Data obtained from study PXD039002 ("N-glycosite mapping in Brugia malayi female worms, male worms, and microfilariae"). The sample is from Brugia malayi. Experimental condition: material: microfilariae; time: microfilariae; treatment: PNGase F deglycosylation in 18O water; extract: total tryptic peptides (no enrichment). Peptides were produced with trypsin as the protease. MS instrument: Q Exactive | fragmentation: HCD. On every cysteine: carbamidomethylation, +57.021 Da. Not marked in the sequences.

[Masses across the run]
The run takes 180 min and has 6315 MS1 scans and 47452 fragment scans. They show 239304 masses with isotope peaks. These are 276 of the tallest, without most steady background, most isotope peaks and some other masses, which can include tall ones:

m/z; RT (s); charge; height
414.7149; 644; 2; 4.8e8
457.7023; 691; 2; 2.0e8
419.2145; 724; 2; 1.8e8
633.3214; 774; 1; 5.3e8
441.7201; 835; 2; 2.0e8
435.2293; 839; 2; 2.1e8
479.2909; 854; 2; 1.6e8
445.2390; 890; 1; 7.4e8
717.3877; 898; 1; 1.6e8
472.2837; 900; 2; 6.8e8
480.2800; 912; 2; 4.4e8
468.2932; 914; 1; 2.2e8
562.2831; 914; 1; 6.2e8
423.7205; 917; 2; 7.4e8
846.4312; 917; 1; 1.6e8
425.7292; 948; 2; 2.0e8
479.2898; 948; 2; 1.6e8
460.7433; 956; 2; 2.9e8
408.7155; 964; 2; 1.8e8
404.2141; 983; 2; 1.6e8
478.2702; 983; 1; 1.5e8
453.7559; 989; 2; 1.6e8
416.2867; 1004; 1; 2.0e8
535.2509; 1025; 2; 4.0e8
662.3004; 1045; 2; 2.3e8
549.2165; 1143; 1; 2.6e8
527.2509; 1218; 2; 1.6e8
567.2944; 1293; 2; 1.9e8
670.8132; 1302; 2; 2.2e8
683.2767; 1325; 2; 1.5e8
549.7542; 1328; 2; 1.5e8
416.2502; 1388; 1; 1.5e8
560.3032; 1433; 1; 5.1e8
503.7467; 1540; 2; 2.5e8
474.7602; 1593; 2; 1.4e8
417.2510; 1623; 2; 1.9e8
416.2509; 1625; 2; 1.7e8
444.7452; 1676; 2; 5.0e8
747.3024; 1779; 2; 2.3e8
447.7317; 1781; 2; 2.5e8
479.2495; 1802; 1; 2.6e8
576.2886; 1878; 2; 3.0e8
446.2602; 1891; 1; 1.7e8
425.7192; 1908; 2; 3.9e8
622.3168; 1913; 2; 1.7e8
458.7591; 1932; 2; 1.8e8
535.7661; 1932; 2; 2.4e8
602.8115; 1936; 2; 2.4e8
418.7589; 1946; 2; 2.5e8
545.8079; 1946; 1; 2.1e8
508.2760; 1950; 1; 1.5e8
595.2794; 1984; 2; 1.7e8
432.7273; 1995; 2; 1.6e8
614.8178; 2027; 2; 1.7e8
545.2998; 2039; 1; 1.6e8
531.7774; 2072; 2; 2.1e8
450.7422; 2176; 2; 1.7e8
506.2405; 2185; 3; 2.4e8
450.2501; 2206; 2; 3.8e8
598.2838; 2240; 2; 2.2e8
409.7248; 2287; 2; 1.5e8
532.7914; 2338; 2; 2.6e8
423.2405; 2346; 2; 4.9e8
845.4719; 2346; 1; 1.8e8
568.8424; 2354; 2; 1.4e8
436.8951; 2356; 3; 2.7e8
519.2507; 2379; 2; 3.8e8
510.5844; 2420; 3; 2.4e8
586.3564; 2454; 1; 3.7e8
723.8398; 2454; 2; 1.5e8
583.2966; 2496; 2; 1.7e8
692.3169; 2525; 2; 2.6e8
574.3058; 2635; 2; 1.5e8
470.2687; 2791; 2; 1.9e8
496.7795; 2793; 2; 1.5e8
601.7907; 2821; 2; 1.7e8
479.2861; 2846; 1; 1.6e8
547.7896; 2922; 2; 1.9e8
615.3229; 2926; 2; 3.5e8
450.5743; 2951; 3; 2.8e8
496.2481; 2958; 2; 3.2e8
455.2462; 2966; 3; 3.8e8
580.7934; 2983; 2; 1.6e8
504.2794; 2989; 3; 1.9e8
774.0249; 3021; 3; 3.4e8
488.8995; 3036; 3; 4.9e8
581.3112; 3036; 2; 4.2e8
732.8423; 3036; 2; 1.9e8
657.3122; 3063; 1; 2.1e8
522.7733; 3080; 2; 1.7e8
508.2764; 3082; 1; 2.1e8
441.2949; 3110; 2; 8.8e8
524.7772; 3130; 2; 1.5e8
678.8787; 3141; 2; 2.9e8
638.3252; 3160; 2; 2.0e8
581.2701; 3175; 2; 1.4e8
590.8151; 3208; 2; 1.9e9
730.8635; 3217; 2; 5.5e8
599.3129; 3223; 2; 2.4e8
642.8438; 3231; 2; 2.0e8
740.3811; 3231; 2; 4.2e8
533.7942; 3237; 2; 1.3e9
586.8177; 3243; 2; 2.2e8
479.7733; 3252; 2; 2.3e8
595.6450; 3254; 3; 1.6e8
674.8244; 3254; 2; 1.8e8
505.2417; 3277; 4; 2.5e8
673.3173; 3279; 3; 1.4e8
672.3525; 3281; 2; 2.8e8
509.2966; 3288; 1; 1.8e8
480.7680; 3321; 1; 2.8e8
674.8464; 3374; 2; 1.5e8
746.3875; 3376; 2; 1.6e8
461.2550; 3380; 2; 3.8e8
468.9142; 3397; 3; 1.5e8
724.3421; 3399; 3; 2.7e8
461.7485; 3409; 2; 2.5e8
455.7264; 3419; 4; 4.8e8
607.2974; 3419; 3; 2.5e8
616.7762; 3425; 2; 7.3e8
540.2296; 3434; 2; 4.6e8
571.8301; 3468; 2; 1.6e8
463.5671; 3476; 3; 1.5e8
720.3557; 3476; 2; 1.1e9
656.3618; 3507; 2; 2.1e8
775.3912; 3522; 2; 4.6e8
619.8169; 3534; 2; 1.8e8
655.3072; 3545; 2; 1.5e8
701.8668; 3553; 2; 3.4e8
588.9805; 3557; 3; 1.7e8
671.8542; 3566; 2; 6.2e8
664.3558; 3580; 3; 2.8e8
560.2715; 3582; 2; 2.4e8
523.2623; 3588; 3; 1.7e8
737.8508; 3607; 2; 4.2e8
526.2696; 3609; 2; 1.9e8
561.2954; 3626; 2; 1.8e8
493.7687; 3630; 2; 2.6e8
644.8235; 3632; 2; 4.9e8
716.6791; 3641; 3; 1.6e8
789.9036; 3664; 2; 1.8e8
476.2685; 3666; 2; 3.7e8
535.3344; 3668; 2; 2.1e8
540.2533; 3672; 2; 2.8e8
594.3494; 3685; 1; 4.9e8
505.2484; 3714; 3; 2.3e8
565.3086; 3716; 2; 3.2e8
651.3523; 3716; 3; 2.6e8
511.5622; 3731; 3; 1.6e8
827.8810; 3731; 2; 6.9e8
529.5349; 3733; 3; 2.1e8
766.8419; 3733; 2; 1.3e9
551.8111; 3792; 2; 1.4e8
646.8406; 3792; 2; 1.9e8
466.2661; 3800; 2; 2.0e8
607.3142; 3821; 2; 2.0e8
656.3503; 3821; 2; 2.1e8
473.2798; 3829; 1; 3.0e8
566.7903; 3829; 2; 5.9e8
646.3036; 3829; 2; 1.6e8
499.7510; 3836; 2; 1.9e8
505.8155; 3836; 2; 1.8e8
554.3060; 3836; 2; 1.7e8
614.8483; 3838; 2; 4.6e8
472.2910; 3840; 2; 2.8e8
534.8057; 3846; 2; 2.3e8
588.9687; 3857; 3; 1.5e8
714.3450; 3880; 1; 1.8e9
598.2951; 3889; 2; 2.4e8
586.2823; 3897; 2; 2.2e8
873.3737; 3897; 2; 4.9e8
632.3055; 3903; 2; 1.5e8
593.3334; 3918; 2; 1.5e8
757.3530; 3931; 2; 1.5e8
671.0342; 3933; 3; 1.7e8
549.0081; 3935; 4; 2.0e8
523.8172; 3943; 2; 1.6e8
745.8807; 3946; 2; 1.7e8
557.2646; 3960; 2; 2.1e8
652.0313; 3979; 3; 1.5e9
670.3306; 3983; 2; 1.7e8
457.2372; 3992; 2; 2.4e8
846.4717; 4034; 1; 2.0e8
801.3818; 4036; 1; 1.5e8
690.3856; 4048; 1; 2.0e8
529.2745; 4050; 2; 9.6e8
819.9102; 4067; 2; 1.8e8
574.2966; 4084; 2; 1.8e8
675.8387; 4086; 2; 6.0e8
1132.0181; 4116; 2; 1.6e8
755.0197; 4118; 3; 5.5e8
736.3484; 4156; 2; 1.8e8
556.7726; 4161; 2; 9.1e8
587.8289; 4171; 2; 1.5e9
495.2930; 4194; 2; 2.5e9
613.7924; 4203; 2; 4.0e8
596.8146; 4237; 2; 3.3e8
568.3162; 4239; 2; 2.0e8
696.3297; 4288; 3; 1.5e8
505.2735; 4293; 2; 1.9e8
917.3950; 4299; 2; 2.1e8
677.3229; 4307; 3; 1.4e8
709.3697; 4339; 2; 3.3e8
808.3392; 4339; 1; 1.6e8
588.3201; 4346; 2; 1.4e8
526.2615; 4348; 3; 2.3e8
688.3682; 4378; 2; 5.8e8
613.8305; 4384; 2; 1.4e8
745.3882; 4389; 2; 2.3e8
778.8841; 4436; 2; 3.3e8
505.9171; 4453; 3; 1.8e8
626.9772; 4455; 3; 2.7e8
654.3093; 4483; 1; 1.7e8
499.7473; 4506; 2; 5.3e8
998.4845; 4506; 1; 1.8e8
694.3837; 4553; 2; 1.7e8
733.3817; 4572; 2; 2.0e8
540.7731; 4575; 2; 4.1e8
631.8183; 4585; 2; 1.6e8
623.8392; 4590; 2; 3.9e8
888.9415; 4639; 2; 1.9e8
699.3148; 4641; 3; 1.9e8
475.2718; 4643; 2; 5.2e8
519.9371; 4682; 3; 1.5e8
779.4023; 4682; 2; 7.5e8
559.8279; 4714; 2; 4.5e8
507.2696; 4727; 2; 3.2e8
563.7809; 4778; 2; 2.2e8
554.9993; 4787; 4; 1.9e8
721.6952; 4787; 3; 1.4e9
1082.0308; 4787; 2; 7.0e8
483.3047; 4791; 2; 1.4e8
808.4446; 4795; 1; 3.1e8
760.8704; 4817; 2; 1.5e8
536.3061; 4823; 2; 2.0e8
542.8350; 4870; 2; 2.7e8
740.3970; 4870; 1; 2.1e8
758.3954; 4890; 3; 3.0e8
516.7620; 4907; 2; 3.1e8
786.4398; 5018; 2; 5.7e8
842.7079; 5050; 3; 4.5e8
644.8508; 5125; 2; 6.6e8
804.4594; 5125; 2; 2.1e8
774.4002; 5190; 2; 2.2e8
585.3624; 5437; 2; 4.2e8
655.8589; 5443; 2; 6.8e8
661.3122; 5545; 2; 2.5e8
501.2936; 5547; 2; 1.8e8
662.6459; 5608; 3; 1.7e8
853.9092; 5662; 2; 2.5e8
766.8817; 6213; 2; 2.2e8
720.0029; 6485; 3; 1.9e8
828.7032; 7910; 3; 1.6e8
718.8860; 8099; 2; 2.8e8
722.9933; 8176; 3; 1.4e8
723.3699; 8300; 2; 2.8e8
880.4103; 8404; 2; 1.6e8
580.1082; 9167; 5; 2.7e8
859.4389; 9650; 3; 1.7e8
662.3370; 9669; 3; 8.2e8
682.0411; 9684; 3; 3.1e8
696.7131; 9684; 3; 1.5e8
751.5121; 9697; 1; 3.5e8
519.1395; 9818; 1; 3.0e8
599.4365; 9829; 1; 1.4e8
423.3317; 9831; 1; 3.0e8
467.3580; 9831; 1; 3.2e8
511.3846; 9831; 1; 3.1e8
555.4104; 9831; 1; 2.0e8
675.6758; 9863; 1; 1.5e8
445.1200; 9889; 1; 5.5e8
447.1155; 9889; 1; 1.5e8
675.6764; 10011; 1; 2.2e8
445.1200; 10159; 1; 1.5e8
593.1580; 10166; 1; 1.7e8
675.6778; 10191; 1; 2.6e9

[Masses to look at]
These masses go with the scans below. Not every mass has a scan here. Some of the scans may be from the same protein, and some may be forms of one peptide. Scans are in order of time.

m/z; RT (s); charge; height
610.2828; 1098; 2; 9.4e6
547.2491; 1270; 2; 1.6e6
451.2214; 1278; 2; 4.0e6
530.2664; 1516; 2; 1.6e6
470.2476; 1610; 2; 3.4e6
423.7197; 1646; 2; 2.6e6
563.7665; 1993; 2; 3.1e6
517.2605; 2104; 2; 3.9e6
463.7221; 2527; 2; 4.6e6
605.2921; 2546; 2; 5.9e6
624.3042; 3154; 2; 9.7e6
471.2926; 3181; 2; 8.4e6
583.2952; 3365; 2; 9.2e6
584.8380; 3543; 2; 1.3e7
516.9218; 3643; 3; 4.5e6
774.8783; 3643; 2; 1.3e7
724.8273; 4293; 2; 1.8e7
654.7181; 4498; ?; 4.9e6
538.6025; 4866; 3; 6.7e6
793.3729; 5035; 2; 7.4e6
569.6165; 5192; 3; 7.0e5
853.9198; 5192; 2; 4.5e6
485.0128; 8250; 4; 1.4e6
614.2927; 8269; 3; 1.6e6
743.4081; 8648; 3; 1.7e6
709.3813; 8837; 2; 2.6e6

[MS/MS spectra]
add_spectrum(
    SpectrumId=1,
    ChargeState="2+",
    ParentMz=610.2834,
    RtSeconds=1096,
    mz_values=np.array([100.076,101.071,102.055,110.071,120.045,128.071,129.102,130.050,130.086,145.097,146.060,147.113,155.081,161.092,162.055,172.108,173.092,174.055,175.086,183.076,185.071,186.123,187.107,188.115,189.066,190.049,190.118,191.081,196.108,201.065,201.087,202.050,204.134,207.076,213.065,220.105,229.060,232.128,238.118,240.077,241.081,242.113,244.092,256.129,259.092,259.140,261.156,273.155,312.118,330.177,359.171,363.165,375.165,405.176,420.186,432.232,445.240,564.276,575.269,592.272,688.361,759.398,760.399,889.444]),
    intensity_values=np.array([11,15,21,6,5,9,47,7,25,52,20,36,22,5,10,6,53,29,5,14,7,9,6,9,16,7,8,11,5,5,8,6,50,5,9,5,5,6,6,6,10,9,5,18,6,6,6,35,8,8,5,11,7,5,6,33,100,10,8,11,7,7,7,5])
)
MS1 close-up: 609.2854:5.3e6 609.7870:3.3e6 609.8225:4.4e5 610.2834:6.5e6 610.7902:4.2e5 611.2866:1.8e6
Hits:
#1 EAEEADQQAVK at M+2 [0.65]
#2 EAEMNLEQQK [0.05]
#3 anything else [0.30]
Another sequence also explains some of the peaks.
From: Bm4766 (bma-teg-4, A0A0J9Y9F1), if the peptide is right
Identified fragments, taking the likeliest candidate: 173.092 = a2, 129.102 = y1-H2O, 147.113 = y1, 130.086 = y1-NH3, 102.055 = a1, 101.071 = imm(Q), 183.076 = b2-H2O, 312.118 = b3-H2O, 201.087 = b2, 760.399 = y7 iso1, 688.361 = y6, 759.398 = y7

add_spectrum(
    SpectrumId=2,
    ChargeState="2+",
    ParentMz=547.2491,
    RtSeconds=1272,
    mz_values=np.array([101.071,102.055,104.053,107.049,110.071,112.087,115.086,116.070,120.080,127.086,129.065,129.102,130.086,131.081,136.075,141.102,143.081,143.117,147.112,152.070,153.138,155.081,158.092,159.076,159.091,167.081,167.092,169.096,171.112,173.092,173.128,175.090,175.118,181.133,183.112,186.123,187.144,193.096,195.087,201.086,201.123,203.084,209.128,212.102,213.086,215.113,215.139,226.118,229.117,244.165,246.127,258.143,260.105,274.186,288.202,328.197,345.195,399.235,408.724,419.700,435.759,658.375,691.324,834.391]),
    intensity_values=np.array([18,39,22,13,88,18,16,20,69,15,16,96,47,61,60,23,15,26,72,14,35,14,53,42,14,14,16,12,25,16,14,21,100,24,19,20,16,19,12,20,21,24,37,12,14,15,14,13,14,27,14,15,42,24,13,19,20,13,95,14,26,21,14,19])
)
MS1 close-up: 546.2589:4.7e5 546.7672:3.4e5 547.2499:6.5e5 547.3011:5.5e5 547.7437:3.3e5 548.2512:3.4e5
Hits: no reliable match

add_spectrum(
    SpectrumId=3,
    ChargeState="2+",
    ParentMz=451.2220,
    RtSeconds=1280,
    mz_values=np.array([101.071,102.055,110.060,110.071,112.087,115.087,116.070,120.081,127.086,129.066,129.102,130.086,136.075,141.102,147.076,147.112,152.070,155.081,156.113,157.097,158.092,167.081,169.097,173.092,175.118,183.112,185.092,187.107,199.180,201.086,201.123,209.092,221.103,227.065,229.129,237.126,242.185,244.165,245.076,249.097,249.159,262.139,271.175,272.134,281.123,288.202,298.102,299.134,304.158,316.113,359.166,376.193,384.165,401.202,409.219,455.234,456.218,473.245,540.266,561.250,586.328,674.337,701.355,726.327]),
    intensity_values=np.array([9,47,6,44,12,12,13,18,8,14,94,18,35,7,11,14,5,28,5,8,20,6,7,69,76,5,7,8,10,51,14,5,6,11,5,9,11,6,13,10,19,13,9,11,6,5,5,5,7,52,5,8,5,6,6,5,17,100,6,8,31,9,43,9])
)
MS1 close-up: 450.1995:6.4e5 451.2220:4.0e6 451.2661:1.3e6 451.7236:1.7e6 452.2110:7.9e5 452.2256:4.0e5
Hits:
#1 AEDLPSNR [0.99]
From: Glucosidase 2 subunit beta (Bm7665, A0A0H5SMP7)
Identified fragments: 473.245 = y4, 175.118 = y1, 173.092 = a2, 316.113 = b3, 201.086 = b2, 102.055 = imm(E), 701.355 = y6, 586.328 = y5, 158.092 = y1-NH3, 456.218 = y4-NH3, 245.076 = int. ED, 112.087 = imm(R-NH3), 272.134 = y2-NH3, 227.065 = int. ED-H2O, 237.126 = y4++, 376.193 = y3, 157.097 = int. PS-CO, 185.092 = int. PS, 281.123 = int. PSN-H2O, 167.081 = int. PS-H2O, 299.134 = int. PSN, 455.234 = y4-H2O, 359.166 = y3-NH3, 298.102 = b3-H2O

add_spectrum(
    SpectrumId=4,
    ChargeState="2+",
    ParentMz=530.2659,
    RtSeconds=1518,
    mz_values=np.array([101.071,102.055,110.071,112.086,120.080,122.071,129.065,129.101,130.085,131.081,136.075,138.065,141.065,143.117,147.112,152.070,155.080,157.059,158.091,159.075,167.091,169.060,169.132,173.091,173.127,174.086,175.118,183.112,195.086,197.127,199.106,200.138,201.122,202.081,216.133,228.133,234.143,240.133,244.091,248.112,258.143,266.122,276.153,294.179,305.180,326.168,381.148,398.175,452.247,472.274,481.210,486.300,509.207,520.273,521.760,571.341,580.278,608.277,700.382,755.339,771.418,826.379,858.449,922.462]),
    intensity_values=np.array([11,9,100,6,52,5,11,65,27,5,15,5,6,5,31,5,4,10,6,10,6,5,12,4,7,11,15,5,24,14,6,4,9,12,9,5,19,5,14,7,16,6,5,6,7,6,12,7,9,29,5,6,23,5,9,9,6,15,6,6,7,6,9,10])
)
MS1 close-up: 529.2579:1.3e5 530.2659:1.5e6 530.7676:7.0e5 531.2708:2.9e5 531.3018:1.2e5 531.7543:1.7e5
Hits:
#1 HGADQVFASK [0.99]
From: BMA-ISW-1 (Bma-isw-1, A0A1P6BZC0)
Identified fragments: 110.071 = imm(H), 129.101 = y1-H2O, 120.080 = imm(F), 147.112 = y1, 130.085 = y1-NH3, 195.086 = b2, 509.207 = b5, 234.143 = y2, 608.277 = b6, 244.091 = int. DQ, 381.148 = b4, 129.065 = int. GA, 101.071 = imm(Q), 159.075 = int. AS, 922.462 = y9, 216.133 = y2-H2O, 452.247 = y4, 248.112 = b3-H2O, 305.180 = y3, 755.339 = b7, 826.379 = b8, 167.091 = a2, 580.278 = a6, 266.122 = b3, 141.065 = int. AS-H2O, 228.133 = int. QV, 131.081 = int. AS-CO, 481.210 = a5, 200.138 = int. QV-CO

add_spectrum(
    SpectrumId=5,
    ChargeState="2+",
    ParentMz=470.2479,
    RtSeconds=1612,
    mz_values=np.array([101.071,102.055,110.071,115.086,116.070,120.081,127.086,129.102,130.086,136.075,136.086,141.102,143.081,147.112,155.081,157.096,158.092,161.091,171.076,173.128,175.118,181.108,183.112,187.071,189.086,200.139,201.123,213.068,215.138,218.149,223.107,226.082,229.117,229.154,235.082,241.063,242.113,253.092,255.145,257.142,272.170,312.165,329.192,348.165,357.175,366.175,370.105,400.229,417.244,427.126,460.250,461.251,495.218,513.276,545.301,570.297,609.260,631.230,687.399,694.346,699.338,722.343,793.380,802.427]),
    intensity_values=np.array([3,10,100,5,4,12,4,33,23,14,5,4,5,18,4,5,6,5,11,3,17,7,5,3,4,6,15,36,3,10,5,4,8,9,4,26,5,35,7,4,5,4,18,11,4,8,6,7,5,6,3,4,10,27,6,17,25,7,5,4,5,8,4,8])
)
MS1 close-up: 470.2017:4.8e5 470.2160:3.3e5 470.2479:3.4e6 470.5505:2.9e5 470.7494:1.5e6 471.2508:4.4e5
Hits:
#1 HDLENIAK [0.99]
From: BMA-ISW-1 (Bma-isw-1, A0A1P6BZC0)
Identified fragments: 110.071 = imm(H), 253.092 = b2, 129.102 = y1-H2O, 609.260 = b5, 130.086 = y1-NH3, 147.112 = y1, 201.123 = y2-NH3, 348.165 = b3-H2O, 102.055 = imm(E), 495.218 = b4, 218.149 = y2, 366.175 = b3, 802.427 = y7, 722.343 = b6, 229.117 = int. DL, 200.139 = y2-H2O, 687.399 = y6, 793.380 = b7, 357.175 = int. LEN, 694.346 = a6, 235.082 = b2-H2O

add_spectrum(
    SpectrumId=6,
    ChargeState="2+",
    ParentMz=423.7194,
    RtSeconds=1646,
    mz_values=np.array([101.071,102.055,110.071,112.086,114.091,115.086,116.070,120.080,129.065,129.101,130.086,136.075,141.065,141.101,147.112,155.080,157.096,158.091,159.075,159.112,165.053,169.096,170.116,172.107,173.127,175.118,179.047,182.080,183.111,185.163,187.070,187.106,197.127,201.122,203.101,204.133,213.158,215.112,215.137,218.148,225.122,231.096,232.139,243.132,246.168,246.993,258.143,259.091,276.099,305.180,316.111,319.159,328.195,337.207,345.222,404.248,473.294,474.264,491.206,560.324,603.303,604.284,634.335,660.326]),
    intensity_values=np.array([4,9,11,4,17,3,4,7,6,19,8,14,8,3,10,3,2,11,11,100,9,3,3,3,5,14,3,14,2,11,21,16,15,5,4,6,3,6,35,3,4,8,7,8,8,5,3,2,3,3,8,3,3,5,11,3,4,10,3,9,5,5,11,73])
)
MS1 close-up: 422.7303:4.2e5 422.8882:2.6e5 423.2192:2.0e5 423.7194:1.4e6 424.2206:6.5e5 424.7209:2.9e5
Hits:
#1 SVGEELGR [0.99]
From: Bm4766 (bma-teg-4, A0A0J9Y9F1)
Identified fragments: 159.112 = a2, 660.326 = y6, 215.137 = int. EL-CO, 187.070 = int. GE, 129.101 = int. VG-CO, 187.106 = b2, 175.118 = y1, 159.075 = int. GE-CO, 158.091 = y1-NH3, 345.222 = y3, 474.264 = y4, 102.055 = imm(E), 316.111 = int. GEE, 231.096 = int. EE-CO, 243.132 = int. EL, 232.139 = y2, 215.112 = y2-NH3, 603.303 = y5, 112.086 = imm(R-NH3), 225.122 = int. EL-H2O, 328.195 = y3-NH3, 169.096 = b2-H2O, 259.091 = int. EE, 157.096 = int. VG

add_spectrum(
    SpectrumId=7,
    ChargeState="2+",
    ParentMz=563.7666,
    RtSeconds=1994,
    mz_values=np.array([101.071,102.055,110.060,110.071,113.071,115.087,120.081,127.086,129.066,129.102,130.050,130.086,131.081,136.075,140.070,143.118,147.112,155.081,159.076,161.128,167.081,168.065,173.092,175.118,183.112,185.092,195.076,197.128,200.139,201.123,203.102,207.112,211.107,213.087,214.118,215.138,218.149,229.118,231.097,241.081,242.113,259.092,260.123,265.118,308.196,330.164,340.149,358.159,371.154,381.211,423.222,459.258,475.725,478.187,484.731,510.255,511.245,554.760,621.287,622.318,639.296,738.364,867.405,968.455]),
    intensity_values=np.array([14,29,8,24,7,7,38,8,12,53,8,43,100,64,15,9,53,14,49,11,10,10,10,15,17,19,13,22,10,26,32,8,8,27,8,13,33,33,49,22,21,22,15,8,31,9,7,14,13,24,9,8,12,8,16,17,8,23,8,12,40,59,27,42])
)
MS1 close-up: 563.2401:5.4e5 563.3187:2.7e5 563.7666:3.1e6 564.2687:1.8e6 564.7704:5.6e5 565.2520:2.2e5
Hits:
#1 SATEVEEYAK [0.99]
From: BMA-ISW-1 (Bma-isw-1, A0A1P6BZC0)
Identified fragments: 131.081 = a2, 136.075 = imm(Y), 738.364 = y6, 129.102 = y1-H2O, 147.112 = y1, 159.076 = b2, 231.097 = int. TE, 130.086 = y1-NH3, 968.455 = y8, 639.296 = y5, 229.118 = int. EV, 218.149 = y2, 203.102 = int. TE-CO, 102.055 = imm(E), 213.087 = int. TE-H2O, 867.405 = y7, 201.123 = y2-NH3, 381.211 = y3, 554.760 = prec-H2O++, 259.092 = int. EE, 241.081 = int. EE-H2O, 242.113 = b3-H2O, 510.255 = y4, 484.731 = y8++, 260.123 = b3, 155.081 = int. AT-H2O, 358.159 = int. EVE, 371.154 = b4-H2O, 475.725 = y8-H2O++, 173.092 = int. AT, 200.139 = y2-H2O, 330.164 = int. TEV, 621.287 = y5-H2O, 511.245 = y9-H2O++, 211.107 = int. EV-H2O, 340.149 = int. EVE-H2O

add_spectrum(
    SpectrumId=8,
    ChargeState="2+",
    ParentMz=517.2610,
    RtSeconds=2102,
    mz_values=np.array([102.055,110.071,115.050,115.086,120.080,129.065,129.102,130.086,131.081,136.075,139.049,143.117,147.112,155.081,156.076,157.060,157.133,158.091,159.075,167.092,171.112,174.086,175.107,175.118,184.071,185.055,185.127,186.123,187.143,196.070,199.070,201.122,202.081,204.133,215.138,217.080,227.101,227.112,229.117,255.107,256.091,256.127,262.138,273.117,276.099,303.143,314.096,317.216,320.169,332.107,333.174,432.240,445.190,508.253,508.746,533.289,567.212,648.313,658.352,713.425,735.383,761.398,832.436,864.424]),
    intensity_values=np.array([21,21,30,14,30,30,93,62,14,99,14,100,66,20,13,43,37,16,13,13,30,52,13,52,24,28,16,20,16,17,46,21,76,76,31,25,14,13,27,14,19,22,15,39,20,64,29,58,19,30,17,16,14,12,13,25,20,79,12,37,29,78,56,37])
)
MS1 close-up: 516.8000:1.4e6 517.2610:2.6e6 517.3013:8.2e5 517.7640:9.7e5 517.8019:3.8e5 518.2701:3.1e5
Hits:
#1 NSAIDTDLGK [0.99]
From: Glucosidase 2 subunit beta (Bm7665, A0A0H5SMP7)
Identified fragments: 129.102 = y1-H2O, 648.313 = y6, 761.398 = y7, 202.081 = b2, 204.133 = y2, 147.112 = y1, 130.086 = y1-NH3, 317.216 = y3, 832.436 = y8, 174.086 = a2, 273.117 = b3, 332.107 = int. DTD, 314.096 = int. DTD-H2O, 185.055 = b2-NH3, 533.289 = y5, 184.071 = b2-H2O, 186.123 = y2-H2O, 256.091 = b3-NH3, 432.240 = y4, 255.107 = b3-H2O, 445.190 = int. IDTD, 508.746 = prec-NH3++, 508.253 = prec-H2O++

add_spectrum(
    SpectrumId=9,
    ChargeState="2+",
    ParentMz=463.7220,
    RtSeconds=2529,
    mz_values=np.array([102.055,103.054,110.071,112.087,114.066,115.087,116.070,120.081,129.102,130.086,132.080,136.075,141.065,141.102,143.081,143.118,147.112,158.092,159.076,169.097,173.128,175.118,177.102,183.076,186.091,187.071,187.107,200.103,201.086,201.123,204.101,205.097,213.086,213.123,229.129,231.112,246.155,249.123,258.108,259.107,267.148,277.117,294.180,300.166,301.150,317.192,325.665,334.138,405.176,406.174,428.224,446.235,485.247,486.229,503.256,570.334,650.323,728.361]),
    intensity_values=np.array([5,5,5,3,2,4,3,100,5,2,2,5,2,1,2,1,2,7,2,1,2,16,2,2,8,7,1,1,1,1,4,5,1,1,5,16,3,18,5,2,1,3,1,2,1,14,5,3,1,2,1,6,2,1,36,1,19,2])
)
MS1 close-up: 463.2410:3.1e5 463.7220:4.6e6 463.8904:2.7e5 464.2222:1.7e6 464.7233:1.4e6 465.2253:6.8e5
Hits:
#1 EFFGEAAR [0.99]
From: BMA-HRPF-1 (Bma-hrpf-1, A0A0K0IW20)
Identified fragments: 120.081 = imm(F), 503.256 = y5, 650.323 = y6, 249.123 = a2, 175.118 = y1, 317.192 = y3, 158.092 = y1-NH3, 187.071 = int. GE, 446.235 = y4, 205.097 = int. FG, 102.055 = a1, 258.108 = int. GEA, 325.665 = y6++, 229.129 = y2-NH3, 115.087 = int. AA-CO, 334.138 = int. FGE, 246.155 = y2, 277.117 = b2, 112.087 = imm(R-NH3), 485.247 = y5-H2O, 177.102 = int. FG-CO, 259.107 = b2-H2O, 300.166 = y3-NH3, 159.076 = int. GE-CO, 143.081 = int. AA, 406.174 = b3-H2O, 183.076 = int. EA-H2O, 201.086 = int. EA, 428.224 = y4-H2O, 486.229 = y5-NH3, 405.176 = int. FGEA

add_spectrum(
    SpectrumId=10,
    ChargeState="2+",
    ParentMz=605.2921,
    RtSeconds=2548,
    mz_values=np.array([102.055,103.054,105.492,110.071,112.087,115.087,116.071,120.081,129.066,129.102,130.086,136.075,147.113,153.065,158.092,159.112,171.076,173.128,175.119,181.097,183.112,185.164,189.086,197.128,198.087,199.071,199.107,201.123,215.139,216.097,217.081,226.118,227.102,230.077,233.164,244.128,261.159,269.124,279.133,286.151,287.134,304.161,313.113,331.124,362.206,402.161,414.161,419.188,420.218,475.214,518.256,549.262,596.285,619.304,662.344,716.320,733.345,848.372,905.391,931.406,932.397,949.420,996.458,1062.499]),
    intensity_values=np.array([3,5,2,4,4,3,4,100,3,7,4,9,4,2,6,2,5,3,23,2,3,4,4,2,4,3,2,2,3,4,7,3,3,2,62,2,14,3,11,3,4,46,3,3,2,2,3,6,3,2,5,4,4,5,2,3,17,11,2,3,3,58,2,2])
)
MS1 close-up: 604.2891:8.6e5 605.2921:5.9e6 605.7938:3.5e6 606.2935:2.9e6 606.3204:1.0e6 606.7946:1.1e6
Hits:
#1 FITDNTVDER [0.99]
From: BMA-ISW-1 (Bma-isw-1, A0A1P6BZC0)
Identified fragments: 120.081 = imm(F), 233.164 = a2, 949.420 = y8, 304.161 = y2, 175.119 = y1, 733.345 = y6, 261.159 = b2, 848.372 = y7, 217.081 = int. TD, 158.092 = y1-NH3, 419.188 = y3, 518.256 = y4, 619.304 = y5, 596.285 = prec-H2O++, 216.097 = int. NT, 287.134 = y2-NH3, 198.087 = int. NT-H2O, 112.087 = imm(R-NH3), 189.086 = int. TD-CO, 286.151 = y2-H2O, 102.055 = imm(E), 932.397 = y8-NH3, 173.128 = int. TV-CO, 215.139 = int. IT, 716.320 = y6-NH3, 331.124 = int. TDN, 183.112 = int. TV-H2O, 199.071 = int. TD-H2O, 313.113 = int. TDN-H2O, 931.406 = y8-H2O, 230.077 = int. DN, 362.206 = b3, 402.161 = y3-NH3, 1062.499 = y9, 197.128 = int. IT-H2O, 475.214 = y8++, 201.123 = int. TV

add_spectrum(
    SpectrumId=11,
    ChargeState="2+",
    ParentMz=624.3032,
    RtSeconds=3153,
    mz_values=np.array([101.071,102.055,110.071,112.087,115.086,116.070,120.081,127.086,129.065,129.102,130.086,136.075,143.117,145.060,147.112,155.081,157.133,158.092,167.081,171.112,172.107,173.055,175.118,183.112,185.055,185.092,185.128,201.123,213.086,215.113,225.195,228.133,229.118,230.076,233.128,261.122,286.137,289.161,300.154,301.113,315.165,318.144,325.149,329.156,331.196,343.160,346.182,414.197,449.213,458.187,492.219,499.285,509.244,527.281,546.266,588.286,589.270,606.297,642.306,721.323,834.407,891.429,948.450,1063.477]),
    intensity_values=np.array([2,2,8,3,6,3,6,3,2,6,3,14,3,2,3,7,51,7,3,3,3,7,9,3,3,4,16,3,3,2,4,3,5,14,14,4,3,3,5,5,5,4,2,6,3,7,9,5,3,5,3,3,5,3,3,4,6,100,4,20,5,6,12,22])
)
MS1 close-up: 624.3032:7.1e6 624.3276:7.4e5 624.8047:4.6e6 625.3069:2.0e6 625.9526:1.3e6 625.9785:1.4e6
Hits:
#1 ALDGGLDPYGGGR [0.99]
From: BMA-HRPF-1 (Bma-hrpf-1, A0A0K0IW20)
Identified fragments: 606.297 = y6, 157.133 = a2, 1063.477 = y11, 721.323 = y7, 185.128 = b2, 230.076 = int. DGG, 136.075 = imm(Y), 233.128 = int. PY-CO, 948.450 = y10, 346.182 = y4, 175.118 = y1, 343.160 = int. LDGG, 158.092 = y1-NH3, 173.055 = int. DG, 589.270 = y6-NH3, 891.429 = y9, 329.156 = y4-NH3, 300.154 = b3, 509.244 = y5, 229.118 = int. LD, 414.197 = b5, 834.407 = y8, 261.122 = int. PY, 642.306 = b7, 185.092 = int. DP-CO, 318.144 = int. PYG, 143.117 = int. GL-CO, 112.087 = imm(R-NH3), 228.133 = int. GGL, 201.123 = int. LD-CO, 289.161 = y3, 499.285 = a6, 527.281 = b6, 171.112 = int. GL, 286.137 = int. LDG, 213.086 = int. DP, 492.219 = y5-NH3, 145.060 = int. DG-CO, 215.113 = y2-NH3

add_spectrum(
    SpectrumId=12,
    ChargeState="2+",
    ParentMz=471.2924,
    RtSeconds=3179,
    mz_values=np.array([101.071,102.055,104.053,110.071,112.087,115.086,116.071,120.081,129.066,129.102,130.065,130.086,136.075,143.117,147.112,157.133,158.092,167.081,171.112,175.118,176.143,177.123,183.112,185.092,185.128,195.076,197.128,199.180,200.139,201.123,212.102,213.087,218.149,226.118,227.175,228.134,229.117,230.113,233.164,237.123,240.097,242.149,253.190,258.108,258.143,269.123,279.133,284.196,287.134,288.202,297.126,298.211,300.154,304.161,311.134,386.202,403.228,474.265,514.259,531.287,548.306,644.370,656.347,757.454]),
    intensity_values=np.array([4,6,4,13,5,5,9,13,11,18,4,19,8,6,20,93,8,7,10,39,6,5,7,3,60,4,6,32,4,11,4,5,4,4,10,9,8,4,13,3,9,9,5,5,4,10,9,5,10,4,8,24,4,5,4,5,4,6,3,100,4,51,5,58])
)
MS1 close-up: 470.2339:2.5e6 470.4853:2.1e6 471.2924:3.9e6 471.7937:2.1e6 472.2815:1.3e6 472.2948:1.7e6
Hits:
#1 AILIGAVER [0.99]
From: Bm4766 (bma-teg-4, A0A0J9Y9F1)
Identified fragments: 531.287 = y5, 157.133 = a2, 185.128 = b2, 757.454 = y7, 644.370 = y6, 175.118 = y1, 199.180 = int. IL-CO, 298.211 = b3, 129.066 = int. GA, 201.123 = int. VE-CO, 227.175 = int. IL, 171.112 = int. IG, 287.134 = y2-NH3, 228.134 = int. GAV, 242.149 = int. IGA, 158.092 = y1-NH3, 229.117 = int. VE, 143.117 = int. IG-CO, 474.265 = y4, 102.055 = imm(E), 284.196 = int. LIG, 112.087 = imm(R-NH3), 304.161 = y2, 386.202 = y3-NH3, 403.228 = y3, 300.154 = int. AVE, 101.071 = int. GA-CO, 514.259 = y5-NH3

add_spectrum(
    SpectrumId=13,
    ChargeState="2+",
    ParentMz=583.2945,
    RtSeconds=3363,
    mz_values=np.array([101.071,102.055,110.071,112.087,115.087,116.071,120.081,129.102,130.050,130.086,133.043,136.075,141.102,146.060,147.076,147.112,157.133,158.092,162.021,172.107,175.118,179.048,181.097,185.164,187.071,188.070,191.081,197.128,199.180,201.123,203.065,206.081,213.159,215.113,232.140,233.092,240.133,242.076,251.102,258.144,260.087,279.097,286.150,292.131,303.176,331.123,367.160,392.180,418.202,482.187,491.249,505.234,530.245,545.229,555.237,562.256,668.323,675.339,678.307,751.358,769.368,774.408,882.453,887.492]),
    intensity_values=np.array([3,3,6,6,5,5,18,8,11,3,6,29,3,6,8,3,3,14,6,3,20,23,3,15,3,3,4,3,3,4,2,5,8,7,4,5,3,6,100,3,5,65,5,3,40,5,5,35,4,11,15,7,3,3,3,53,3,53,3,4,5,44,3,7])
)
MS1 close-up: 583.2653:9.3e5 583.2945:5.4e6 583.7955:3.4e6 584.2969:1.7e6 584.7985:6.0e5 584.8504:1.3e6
Hits:
#1 DYIVIGSDAGR [0.99]
From: Bm4766 (bma-teg-4, A0A0J9Y9F1)
Identified fragments: 251.102 = a2, 279.097 = b2, 675.339 = y7, 562.256 = y6, 774.408 = y8, 303.176 = y3, 392.180 = b3, 136.075 = imm(Y), 175.118 = y1, 185.164 = int. IV-CO, 491.249 = b4, 158.092 = y1-NH3, 213.159 = int. IV, 505.234 = y5, 215.113 = y2-NH3, 887.492 = y9, 242.076 = int. GSD-H2O, 112.087 = imm(R-NH3), 260.087 = int. GSD, 286.150 = y3-NH3, 331.123 = int. GSDA, 418.202 = y4, 232.140 = y2, 187.071 = int. DA, 258.144 = int. IGS, 545.229 = y6-NH3, 240.133 = int. IGS-H2O, 203.065 = int. SD

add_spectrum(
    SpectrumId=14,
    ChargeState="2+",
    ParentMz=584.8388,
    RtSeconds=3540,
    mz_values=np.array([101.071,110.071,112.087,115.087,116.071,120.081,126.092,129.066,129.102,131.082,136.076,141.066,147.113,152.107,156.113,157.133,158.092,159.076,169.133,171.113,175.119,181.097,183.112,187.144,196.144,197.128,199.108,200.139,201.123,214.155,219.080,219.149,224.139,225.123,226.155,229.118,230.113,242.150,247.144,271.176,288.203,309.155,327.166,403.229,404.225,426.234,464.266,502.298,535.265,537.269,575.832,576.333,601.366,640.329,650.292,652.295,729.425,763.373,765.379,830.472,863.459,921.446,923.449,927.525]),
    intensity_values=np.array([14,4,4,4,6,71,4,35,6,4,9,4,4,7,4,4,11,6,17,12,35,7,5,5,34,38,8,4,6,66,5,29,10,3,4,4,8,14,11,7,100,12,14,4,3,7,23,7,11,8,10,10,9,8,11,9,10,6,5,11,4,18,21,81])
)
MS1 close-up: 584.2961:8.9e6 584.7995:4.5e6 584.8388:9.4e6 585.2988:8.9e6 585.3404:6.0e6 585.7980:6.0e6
Hits:
#1 QIPTQVVDIR [0.99]
From: Bm4766 (bma-teg-4, A0A0J9Y9F1)
Identified fragments: 288.203 = y2, 927.525 = y8, 214.155 = a2, 175.119 = y1, 464.266 = y8++, 242.150 = b2, 327.166 = int. PTQ, 101.071 = a1, 171.113 = int. PT-CO, 309.155 = int. PTQ-H2O, 830.472 = y7, 158.092 = y1-NH3, 576.333 = prec-H2O++ iso1, 729.425 = y6, 224.139 = b2-H2O, 575.832 = prec-H2O++, 601.366 = y5, 230.113 = int. TQ, 640.329 = int. PTQVVD, 199.108 = int. PT, 271.176 = y2-NH3, 181.097 = int. PT-H2O, 502.298 = y4, 426.234 = int. PTQV, 201.123 = int. DI-CO, 112.087 = imm(R-NH3), 403.229 = y3, 863.459 = b8-H2O, 229.118 = int. DI, 225.123 = b2-NH3

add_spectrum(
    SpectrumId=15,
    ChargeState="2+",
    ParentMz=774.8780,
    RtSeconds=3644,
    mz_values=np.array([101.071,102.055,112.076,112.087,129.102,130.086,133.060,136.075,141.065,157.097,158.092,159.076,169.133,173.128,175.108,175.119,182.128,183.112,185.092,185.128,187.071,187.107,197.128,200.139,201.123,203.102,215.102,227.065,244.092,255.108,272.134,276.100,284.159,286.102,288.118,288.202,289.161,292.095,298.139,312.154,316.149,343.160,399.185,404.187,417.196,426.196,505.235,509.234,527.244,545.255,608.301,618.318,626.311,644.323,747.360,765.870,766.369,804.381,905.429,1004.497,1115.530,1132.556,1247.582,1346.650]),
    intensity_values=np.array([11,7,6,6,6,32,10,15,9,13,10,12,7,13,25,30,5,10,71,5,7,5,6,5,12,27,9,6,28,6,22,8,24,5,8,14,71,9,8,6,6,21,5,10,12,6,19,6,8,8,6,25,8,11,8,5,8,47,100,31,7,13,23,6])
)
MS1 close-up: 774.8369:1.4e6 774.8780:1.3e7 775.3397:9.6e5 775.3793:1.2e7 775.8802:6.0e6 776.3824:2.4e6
Hits:
#1 TTVDQVTGELTDNR [0.99]
From: Bm4766 (bma-teg-4, A0A0J9Y9F1)
Identified fragments: 905.429 = y8, 185.092 = b2-H2O, 289.161 = y2, 804.381 = y7, 1004.497 = y9, 175.119 = y1, 244.092 = int. DQ, 203.102 = b2, 618.318 = y5, 175.108 = a2, 284.159 = b3-H2O, 1247.582 = y11, 272.134 = y2-NH3, 343.160 = int. VDQ, 505.235 = y4, 173.128 = int. TV-CO, 1132.556 = y10, 417.196 = b4, 159.076 = int. TG, 201.123 = int. TV, 101.071 = imm(Q), 644.323 = b6, 404.187 = y3, 183.112 = int. TV-H2O, 158.092 = y1-NH3, 141.065 = int. TG-H2O, 215.102 = int. VD, 298.139 = int. TVD-H2O, 527.244 = b5-H2O, 288.118 = int. TGE, 747.360 = y6, 766.369 = prec-NH3++, 626.311 = b6-H2O, 545.255 = b5, 1115.530 = y10-NH3, 187.071 = int. GE, 102.055 = imm(E), 1346.650 = y12, 112.087 = imm(R-NH3), 316.149 = int. TVD, 765.870 = prec-H2O++, 399.185 = b4-H2O, 187.107 = int. VD-CO

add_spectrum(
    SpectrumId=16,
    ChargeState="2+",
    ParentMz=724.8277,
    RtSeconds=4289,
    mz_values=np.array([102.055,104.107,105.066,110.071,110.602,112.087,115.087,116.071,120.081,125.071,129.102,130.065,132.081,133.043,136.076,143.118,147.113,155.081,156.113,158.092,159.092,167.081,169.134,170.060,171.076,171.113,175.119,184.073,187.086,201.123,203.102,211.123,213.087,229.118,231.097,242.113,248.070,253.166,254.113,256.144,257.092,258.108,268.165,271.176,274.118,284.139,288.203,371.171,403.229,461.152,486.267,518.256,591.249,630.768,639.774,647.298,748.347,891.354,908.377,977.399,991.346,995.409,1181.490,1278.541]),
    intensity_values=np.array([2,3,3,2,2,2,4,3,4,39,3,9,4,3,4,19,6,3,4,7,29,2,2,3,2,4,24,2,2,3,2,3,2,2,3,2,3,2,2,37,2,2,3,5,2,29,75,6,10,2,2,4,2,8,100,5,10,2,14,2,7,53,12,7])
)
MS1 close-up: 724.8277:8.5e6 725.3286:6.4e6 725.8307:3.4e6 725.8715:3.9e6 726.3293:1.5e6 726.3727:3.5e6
Hits:
#1 GLPWSCTEDDLR [0.99]
From: BMA-HRPF-1 (Bma-hrpf-1, A0A0K0IW20)
Identified fragments: 639.774 = y10++, 288.203 = y2, 995.409 = y8, 256.144 = int. PW-CO, 284.139 = int. PW, 159.092 = imm(W), 175.119 = y1, 143.118 = a2, 908.377 = y7, 1181.490 = y9, 403.229 = y3, 748.347 = y6, 630.768 = y10-H2O++, 158.092 = y1-NH3, 1278.541 = y10, 371.171 = int. PWS, 271.176 = y2-NH3, 647.298 = y5, 518.256 = y4, 171.113 = b2, 201.123 = int. DL-CO, 248.070 = int. SC, 231.097 = int. TE, 133.043 = imm(C(cam)), 268.165 = b3, 112.087 = imm(R-NH3), 977.399 = y8-H2O, 591.249 = y9++, 461.152 = int. TEDD, 213.087 = int. TE-H2O, 274.118 = int. WS, 102.055 = imm(E), 229.118 = int. DL, 203.102 = int. TE-CO, 891.354 = y7-NH3

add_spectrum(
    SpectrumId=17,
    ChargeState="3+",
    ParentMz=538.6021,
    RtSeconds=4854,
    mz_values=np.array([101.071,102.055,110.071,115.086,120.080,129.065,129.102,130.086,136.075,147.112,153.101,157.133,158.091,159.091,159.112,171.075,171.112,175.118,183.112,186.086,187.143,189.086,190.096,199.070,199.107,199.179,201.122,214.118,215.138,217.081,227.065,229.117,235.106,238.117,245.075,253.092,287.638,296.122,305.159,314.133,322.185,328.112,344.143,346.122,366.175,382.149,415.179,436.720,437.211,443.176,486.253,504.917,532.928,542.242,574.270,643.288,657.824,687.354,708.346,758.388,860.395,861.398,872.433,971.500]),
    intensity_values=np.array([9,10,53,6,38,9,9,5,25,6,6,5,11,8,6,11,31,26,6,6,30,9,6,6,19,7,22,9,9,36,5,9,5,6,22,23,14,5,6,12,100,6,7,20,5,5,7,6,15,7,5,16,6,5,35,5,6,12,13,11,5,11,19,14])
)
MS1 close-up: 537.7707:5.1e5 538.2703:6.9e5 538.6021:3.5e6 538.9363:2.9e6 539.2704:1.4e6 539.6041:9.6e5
Hits:
#1 TPTDEVVNAIHDFR [0.99]
From: Bm4766 (bma-teg-4, A0A0J9Y9F1)
Identified fragments: 322.185 = y2, 110.071 = imm(H), 120.080 = imm(F), 217.081 = int. TD, 574.270 = y4, 171.112 = a2, 175.118 = y1, 253.092 = int. HD, 245.075 = int. DE, 201.122 = int. EV-CO, 346.122 = int. TDE, 199.107 = b2, 872.433 = y7, 504.917 = y13+++, 437.211 = y3, 971.500 = y8, 287.638 = y4++, 708.346 = y12++, 687.354 = y5, 314.133 = int. PTD, 758.388 = y6, 158.091 = y1-NH3, 102.055 = imm(E), 189.086 = int. TD-CO, 229.117 = int. EV, 214.118 = int. VN, 415.179 = b4, 443.176 = int. PTDE, 344.143 = int. DEV, 305.159 = y2-NH3, 199.070 = int. TD-H2O, 657.824 = y11++, 328.112 = int. TDE-H2O, 186.086 = int. NA, 532.928 = prec-NH3+++, 436.720 = y7++, 542.242 = int. PTDEV, 296.122 = int. PTD-H2O, 643.288 = b6, 486.253 = y8++, 227.065 = int. DE-H2O, 366.175 = int. IHD

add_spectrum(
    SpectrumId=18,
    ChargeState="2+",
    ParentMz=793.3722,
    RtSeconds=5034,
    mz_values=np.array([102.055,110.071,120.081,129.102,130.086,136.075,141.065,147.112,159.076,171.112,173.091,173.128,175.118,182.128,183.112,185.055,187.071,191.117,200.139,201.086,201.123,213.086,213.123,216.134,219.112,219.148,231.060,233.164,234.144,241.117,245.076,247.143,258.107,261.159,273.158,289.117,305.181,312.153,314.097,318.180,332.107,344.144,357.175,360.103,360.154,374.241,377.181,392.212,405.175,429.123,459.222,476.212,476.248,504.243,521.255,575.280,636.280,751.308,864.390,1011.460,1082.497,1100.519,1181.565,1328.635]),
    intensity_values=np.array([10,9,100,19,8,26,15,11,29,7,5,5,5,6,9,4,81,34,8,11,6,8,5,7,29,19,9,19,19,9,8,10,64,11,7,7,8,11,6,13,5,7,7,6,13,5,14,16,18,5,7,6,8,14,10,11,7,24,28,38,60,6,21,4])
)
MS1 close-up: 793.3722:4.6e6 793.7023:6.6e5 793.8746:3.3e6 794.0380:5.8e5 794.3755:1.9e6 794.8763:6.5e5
Hits:
#1 GEAFVAFIDDESASK [0.99]
From: BMA-HRPF-1 (Bma-hrpf-1, A0A0K0IW20)
Identified fragments: 120.081 = imm(F), 187.071 = b2, 258.107 = b3, 1082.497 = y10, 1011.460 = y9, 191.117 = int. AF-CO, 159.076 = a2, 219.112 = int. AF, 864.390 = y8, 751.308 = y7, 1181.565 = y11, 129.102 = y1-H2O, 234.144 = y2, 219.148 = int. FV-CO, 233.164 = int. FI-CO, 405.175 = b4, 392.212 = y4, 377.181 = a4, 504.243 = b5, 318.180 = int. AFV, 147.112 = y1, 201.086 = int. EA, 261.159 = int. FI, 575.280 = b6, 102.055 = imm(E), 521.255 = y5, 247.143 = int. FV, 231.060 = int. DD, 476.248 = a5, 305.181 = y3, 130.086 = y1-NH3, 245.076 = int. DE, 636.280 = y6, 171.112 = int. VA, 344.144 = int. IDD, 216.134 = y2-H2O, 360.103 = int. DDE, 314.097 = int. DES-H2O, 173.091 = int. EA-CO, 332.107 = int. DES, 1328.635 = y12

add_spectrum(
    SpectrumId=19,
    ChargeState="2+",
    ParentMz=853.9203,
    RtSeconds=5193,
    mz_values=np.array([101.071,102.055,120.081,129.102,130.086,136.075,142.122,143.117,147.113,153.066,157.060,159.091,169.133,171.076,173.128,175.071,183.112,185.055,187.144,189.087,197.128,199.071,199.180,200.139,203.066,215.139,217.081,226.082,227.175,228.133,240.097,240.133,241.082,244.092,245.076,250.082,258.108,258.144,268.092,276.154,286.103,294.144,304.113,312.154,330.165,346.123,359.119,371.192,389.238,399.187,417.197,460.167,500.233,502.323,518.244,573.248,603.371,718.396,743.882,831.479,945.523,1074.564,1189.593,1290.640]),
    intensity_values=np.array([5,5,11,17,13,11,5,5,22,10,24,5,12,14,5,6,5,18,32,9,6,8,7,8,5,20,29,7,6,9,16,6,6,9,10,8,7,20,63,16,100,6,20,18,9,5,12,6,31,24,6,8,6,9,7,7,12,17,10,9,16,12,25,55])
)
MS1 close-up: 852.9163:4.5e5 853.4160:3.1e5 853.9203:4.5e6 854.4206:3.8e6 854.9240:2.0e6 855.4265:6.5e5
Hits:
#1 DSTITDENIDTILEK [0.99]
From: BMA-ISW-1 (Bma-isw-1, A0A1P6BZC0)
Identified fragments: 286.103 = b3-H2O, 1290.640 = y11, 187.144 = int. TI-CO, 389.238 = y3, 217.081 = int. TD, 1189.593 = y10, 399.187 = b4-H2O, 147.113 = y1, 215.139 = int. TI, 258.144 = y2-H2O, 304.113 = b3, 185.055 = b2-H2O, 312.154 = int. ITD-H2O, 718.396 = y6, 129.102 = y1-H2O, 276.154 = y2, 945.523 = y8, 171.076 = int. ST-H2O, 130.086 = y1-NH3, 359.119 = int. DEN, 603.371 = y5, 1074.564 = y9, 245.076 = int. DE, 743.882 = y13-H2O++, 244.092 = int. EN, 330.165 = int. ITD, 189.087 = int. ST, 228.133 = int. NI, 831.479 = y7, 502.323 = y4, 460.167 = int. TDEN, 200.139 = int. NI-CO, 199.071 = int. TD-H2O, 199.180 = int. IL-CO, 226.082 = int. EN-H2O, 518.244 = b5, 500.233 = b5-H2O, 227.175 = int. IL, 175.071 = a2, 197.128 = int. TI-H2O, 417.197 = b4, 203.066 = b2, 346.123 = int. TDE, 102.055 = imm(E)

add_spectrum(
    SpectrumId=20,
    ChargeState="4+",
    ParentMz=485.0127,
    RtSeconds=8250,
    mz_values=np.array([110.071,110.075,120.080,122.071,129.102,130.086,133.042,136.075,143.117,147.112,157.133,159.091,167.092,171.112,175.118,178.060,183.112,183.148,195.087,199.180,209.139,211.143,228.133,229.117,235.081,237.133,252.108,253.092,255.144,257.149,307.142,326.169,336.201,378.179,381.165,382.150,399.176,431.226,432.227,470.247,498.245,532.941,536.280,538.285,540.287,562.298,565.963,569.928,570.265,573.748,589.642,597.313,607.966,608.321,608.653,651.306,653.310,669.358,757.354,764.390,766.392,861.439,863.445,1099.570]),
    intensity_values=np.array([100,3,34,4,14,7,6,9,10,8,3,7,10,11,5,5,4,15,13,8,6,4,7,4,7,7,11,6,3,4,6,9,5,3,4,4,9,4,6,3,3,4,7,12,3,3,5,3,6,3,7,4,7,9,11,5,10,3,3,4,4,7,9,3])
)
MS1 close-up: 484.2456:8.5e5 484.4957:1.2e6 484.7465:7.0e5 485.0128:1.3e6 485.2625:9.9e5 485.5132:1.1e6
Hits:
#1 LGAVFNHVVHPLDYTPR at M+2 [0.90]
From: Bm4766 (bma-teg-4, A0A0J9Y9F1)
Identified fragments: 110.071 = imm(H), 120.080 = imm(F), 171.112 = b2, 143.117 = a2, 136.075 = imm(Y), 326.169 = int. PLD, 399.176 = int. FNH, 536.280 = y4, 861.439 = y7, 228.133 = int. GAV, 651.306 = y5, 175.118 = y1, 336.201 = int. HVV, 764.390 = y6, 431.226 = y7++, 540.287 = y9-H2O++, 498.245 = int. VFNH, 255.144 = y2-NH3

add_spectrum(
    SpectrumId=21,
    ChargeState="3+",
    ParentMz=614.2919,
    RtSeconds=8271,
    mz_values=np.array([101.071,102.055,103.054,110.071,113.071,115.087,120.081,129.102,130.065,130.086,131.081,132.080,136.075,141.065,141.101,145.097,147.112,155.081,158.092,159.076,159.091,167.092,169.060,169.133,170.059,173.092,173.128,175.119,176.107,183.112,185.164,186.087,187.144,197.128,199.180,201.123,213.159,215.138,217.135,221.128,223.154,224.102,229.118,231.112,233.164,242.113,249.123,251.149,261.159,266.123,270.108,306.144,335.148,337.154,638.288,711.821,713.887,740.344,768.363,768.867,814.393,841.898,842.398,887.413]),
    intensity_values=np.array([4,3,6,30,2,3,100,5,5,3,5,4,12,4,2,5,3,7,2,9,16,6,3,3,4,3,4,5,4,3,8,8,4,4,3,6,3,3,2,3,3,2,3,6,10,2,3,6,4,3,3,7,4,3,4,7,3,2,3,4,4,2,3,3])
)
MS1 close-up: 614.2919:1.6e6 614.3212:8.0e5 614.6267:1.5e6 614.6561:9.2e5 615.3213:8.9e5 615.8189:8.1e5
Hits:
#1 TGFLFTASEFGNHHLY [0.85]
#2 anything else [0.15]
From: Bm4766 (bma-teg-4, A0A0J9Y9F1)
Identified fragments: 120.081 = imm(F), 110.071 = imm(H), 136.075 = imm(Y), 233.164 = int. FL-CO, 159.076 = b2, 306.144 = b3, 155.081 = int. TA-H2O, 711.821 = y12++, 251.149 = int. HL, 231.112 = int. FT-H2O, 145.097 = int. TA-CO, 131.081 = a2, 638.288 = y11++, 261.159 = int. FL, 768.867 = y13++ iso1, 141.065 = b2-H2O, 223.154 = int. HL-CO, 173.092 = int. TA, 102.055 = imm(E), 768.363 = y13++, 842.398 = y14++ iso1, 221.128 = int. FT-CO, 249.123 = int. FT, 887.413 = y7, 841.898 = y14++, 740.344 = y6

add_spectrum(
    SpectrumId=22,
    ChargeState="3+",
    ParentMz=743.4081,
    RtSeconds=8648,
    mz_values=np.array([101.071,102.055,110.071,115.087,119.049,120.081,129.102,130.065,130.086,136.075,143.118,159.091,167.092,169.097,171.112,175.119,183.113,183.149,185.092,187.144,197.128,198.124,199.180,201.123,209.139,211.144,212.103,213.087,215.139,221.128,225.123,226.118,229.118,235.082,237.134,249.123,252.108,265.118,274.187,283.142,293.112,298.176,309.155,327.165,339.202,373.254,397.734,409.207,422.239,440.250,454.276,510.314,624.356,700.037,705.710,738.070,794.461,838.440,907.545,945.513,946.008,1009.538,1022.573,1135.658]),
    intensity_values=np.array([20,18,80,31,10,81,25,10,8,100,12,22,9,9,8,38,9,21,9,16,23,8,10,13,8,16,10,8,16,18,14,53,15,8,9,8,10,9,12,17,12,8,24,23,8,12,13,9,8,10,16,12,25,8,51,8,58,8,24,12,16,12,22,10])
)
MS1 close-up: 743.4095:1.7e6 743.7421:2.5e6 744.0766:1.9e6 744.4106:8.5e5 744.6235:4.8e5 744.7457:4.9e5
Hits:
#1 IPQTLTFYELDLGLNHVVR [0.99]
From: Bm4766 (bma-teg-4, A0A0J9Y9F1)
Identified fragments: 136.075 = imm(Y), 120.081 = imm(F), 110.071 = imm(H), 794.461 = y7, 226.118 = int. PQ, 705.710 = y18+++, 175.119 = y1, 624.356 = y5, 907.545 = y8, 309.155 = int. PQT-H2O, 327.165 = int. PQT, 197.128 = int. TL-H2O, 1022.573 = y9, 183.149 = a2, 101.071 = imm(Q), 221.128 = int. TF-CO, 102.055 = imm(E), 454.276 = y8++, 946.008 = y16++ iso1, 215.139 = int. TL, 187.144 = int. TL-CO, 211.144 = b2, 229.118 = int. LD, 201.123 = int. LD-CO, 397.734 = y7++, 274.187 = y2, 1009.538 = y17++, 293.112 = int. YE, 143.118 = int. LG-CO, 945.513 = y16++, 373.254 = y3, 510.314 = y4, 1135.658 = y10, 252.108 = int. NH, 440.250 = b4, 265.118 = int. YE-CO, 237.134 = int. HV, 422.239 = b4-H2O, 209.139 = int. HV-CO, 249.123 = int. TF, 339.202 = b3, 198.124 = int. PQ-CO, 171.112 = int. LG, 838.440 = y14++

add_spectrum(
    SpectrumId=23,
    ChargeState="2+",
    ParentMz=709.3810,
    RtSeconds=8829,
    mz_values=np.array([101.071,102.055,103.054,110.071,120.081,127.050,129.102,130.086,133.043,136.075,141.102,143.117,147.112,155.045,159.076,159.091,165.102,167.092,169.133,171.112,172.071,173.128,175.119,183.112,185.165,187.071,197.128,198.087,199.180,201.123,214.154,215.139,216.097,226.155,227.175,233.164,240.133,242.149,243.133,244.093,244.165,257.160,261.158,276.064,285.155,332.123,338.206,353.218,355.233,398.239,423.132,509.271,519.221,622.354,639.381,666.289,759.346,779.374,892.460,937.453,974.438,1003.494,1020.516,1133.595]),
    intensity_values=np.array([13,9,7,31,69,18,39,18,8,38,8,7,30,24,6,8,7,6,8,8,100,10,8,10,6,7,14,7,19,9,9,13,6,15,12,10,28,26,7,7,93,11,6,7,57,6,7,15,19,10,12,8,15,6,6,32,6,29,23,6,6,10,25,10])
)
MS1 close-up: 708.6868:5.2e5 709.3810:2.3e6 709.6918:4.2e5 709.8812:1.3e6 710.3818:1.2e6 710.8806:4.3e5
Hits:
#1 GNLLQLLFCDPK [0.99]
From: Bm4766 (bma-teg-4, A0A0J9Y9F1)
Identified fragments: 172.071 = b2, 244.165 = y2, 120.081 = imm(F), 285.155 = b3, 129.102 = y1-H2O, 666.289 = y5, 147.112 = y1, 779.374 = y6, 242.149 = int. LQ, 1020.516 = y8, 155.045 = b2-NH3, 892.460 = y7, 199.180 = int. LL-CO, 355.233 = int. LLQ, 130.086 = y1-NH3, 519.221 = y4, 226.155 = y2-H2O, 101.071 = imm(Q), 227.175 = int. LL, 423.132 = int. FCD, 257.160 = a3, 1133.595 = y9, 398.239 = b4, 233.164 = int. LF-CO, 1003.494 = y8-NH3, 214.154 = int. LQ-CO, 509.271 = b5-NH3, 133.043 = imm(C(cam)), 276.064 = int. CD, 261.158 = int. LF, 622.354 = b6-NH3, 639.381 = b6

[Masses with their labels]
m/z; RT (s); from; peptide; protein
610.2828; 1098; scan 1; EAEEADQQAVK at M+2 (uncertain); bma-teg-4, if the peptide is right
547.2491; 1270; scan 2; unknown; -
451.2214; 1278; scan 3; AEDLPSNR; Glucosidase 2 subunit beta (A0A0H5SMP7)
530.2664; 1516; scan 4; HGADQVFASK; Bma-isw-1
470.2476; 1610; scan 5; HDLENIAK; Bma-isw-1
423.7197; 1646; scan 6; SVGEELGR; bma-teg-4
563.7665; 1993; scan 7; SATEVEEYAK; Bma-isw-1
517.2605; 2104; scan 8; NSAIDTDLGK; Glucosidase 2 subunit beta (A0A0H5SMP7)
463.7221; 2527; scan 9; EFFGEAAR; Bma-hrpf-1
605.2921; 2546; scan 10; FITDNTVDER; Bma-isw-1
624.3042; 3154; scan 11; ALDGGLDPYGGGR; Bma-hrpf-1
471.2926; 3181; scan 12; AILIGAVER; bma-teg-4
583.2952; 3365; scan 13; DYIVIGSDAGR; bma-teg-4
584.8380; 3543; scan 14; QIPTQVVDIR; bma-teg-4
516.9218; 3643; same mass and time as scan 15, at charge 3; TTVDQVTGELTDNR; bma-teg-4
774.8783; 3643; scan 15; TTVDQVTGELTDNR; bma-teg-4
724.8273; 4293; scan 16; GLPWSCTEDDLR; Bma-hrpf-1
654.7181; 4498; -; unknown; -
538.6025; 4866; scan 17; TPTDEVVNAIHDFR; bma-teg-4
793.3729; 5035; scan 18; GEAFVAFIDDESASK; Bma-hrpf-1
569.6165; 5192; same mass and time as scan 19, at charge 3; DSTITDENIDTILEK; Bma-isw-1
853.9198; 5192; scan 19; DSTITDENIDTILEK; Bma-isw-1
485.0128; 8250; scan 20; LGAVFNHVVHPLDYTPR at M+2; bma-teg-4
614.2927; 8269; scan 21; TGFLFTASEFGNHHLY; bma-teg-4
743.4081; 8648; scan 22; IPQTLTFYELDLGLNHVVR; bma-teg-4
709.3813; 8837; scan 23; GNLLQLLFCDPK; bma-teg-4

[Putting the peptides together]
- Scans 3 and 8: 2 peptides of Glucosidase 2 subunit beta (Bm7665, A0A0H5SMP7). These scans cover residues 107-114 and 442-451 of its 528 residues.
- Scans 4, 5, 7, 10 and 19: 5 peptides of BMA-ISW-1 (Bma-isw-1, A0A1P6BZC0). These scans cover residues 593-602, 641-665, 861-868 and 874-883 of its 1063 residues.
- Scans 6, 12, 13, 14, 15, 17, 20, 21, 22 and 23: 10 peptides of Bm4766 (bma-teg-4, A0A0J9Y9F1). These scans cover residues 36-47, 77-87, 130-138, 205-223, 345-360, 671-684, 764-780, 940-953, 982-991 and 1189-1196 of its 1214 residues. Scan 1 may belong here too.
- Scans 9, 11, 16 and 18: 4 peptides of BMA-HRPF-1 (Bma-hrpf-1, A0A0K0IW20). These scans cover residues 12-31, 153-167 and 194-206 of its 369 residues.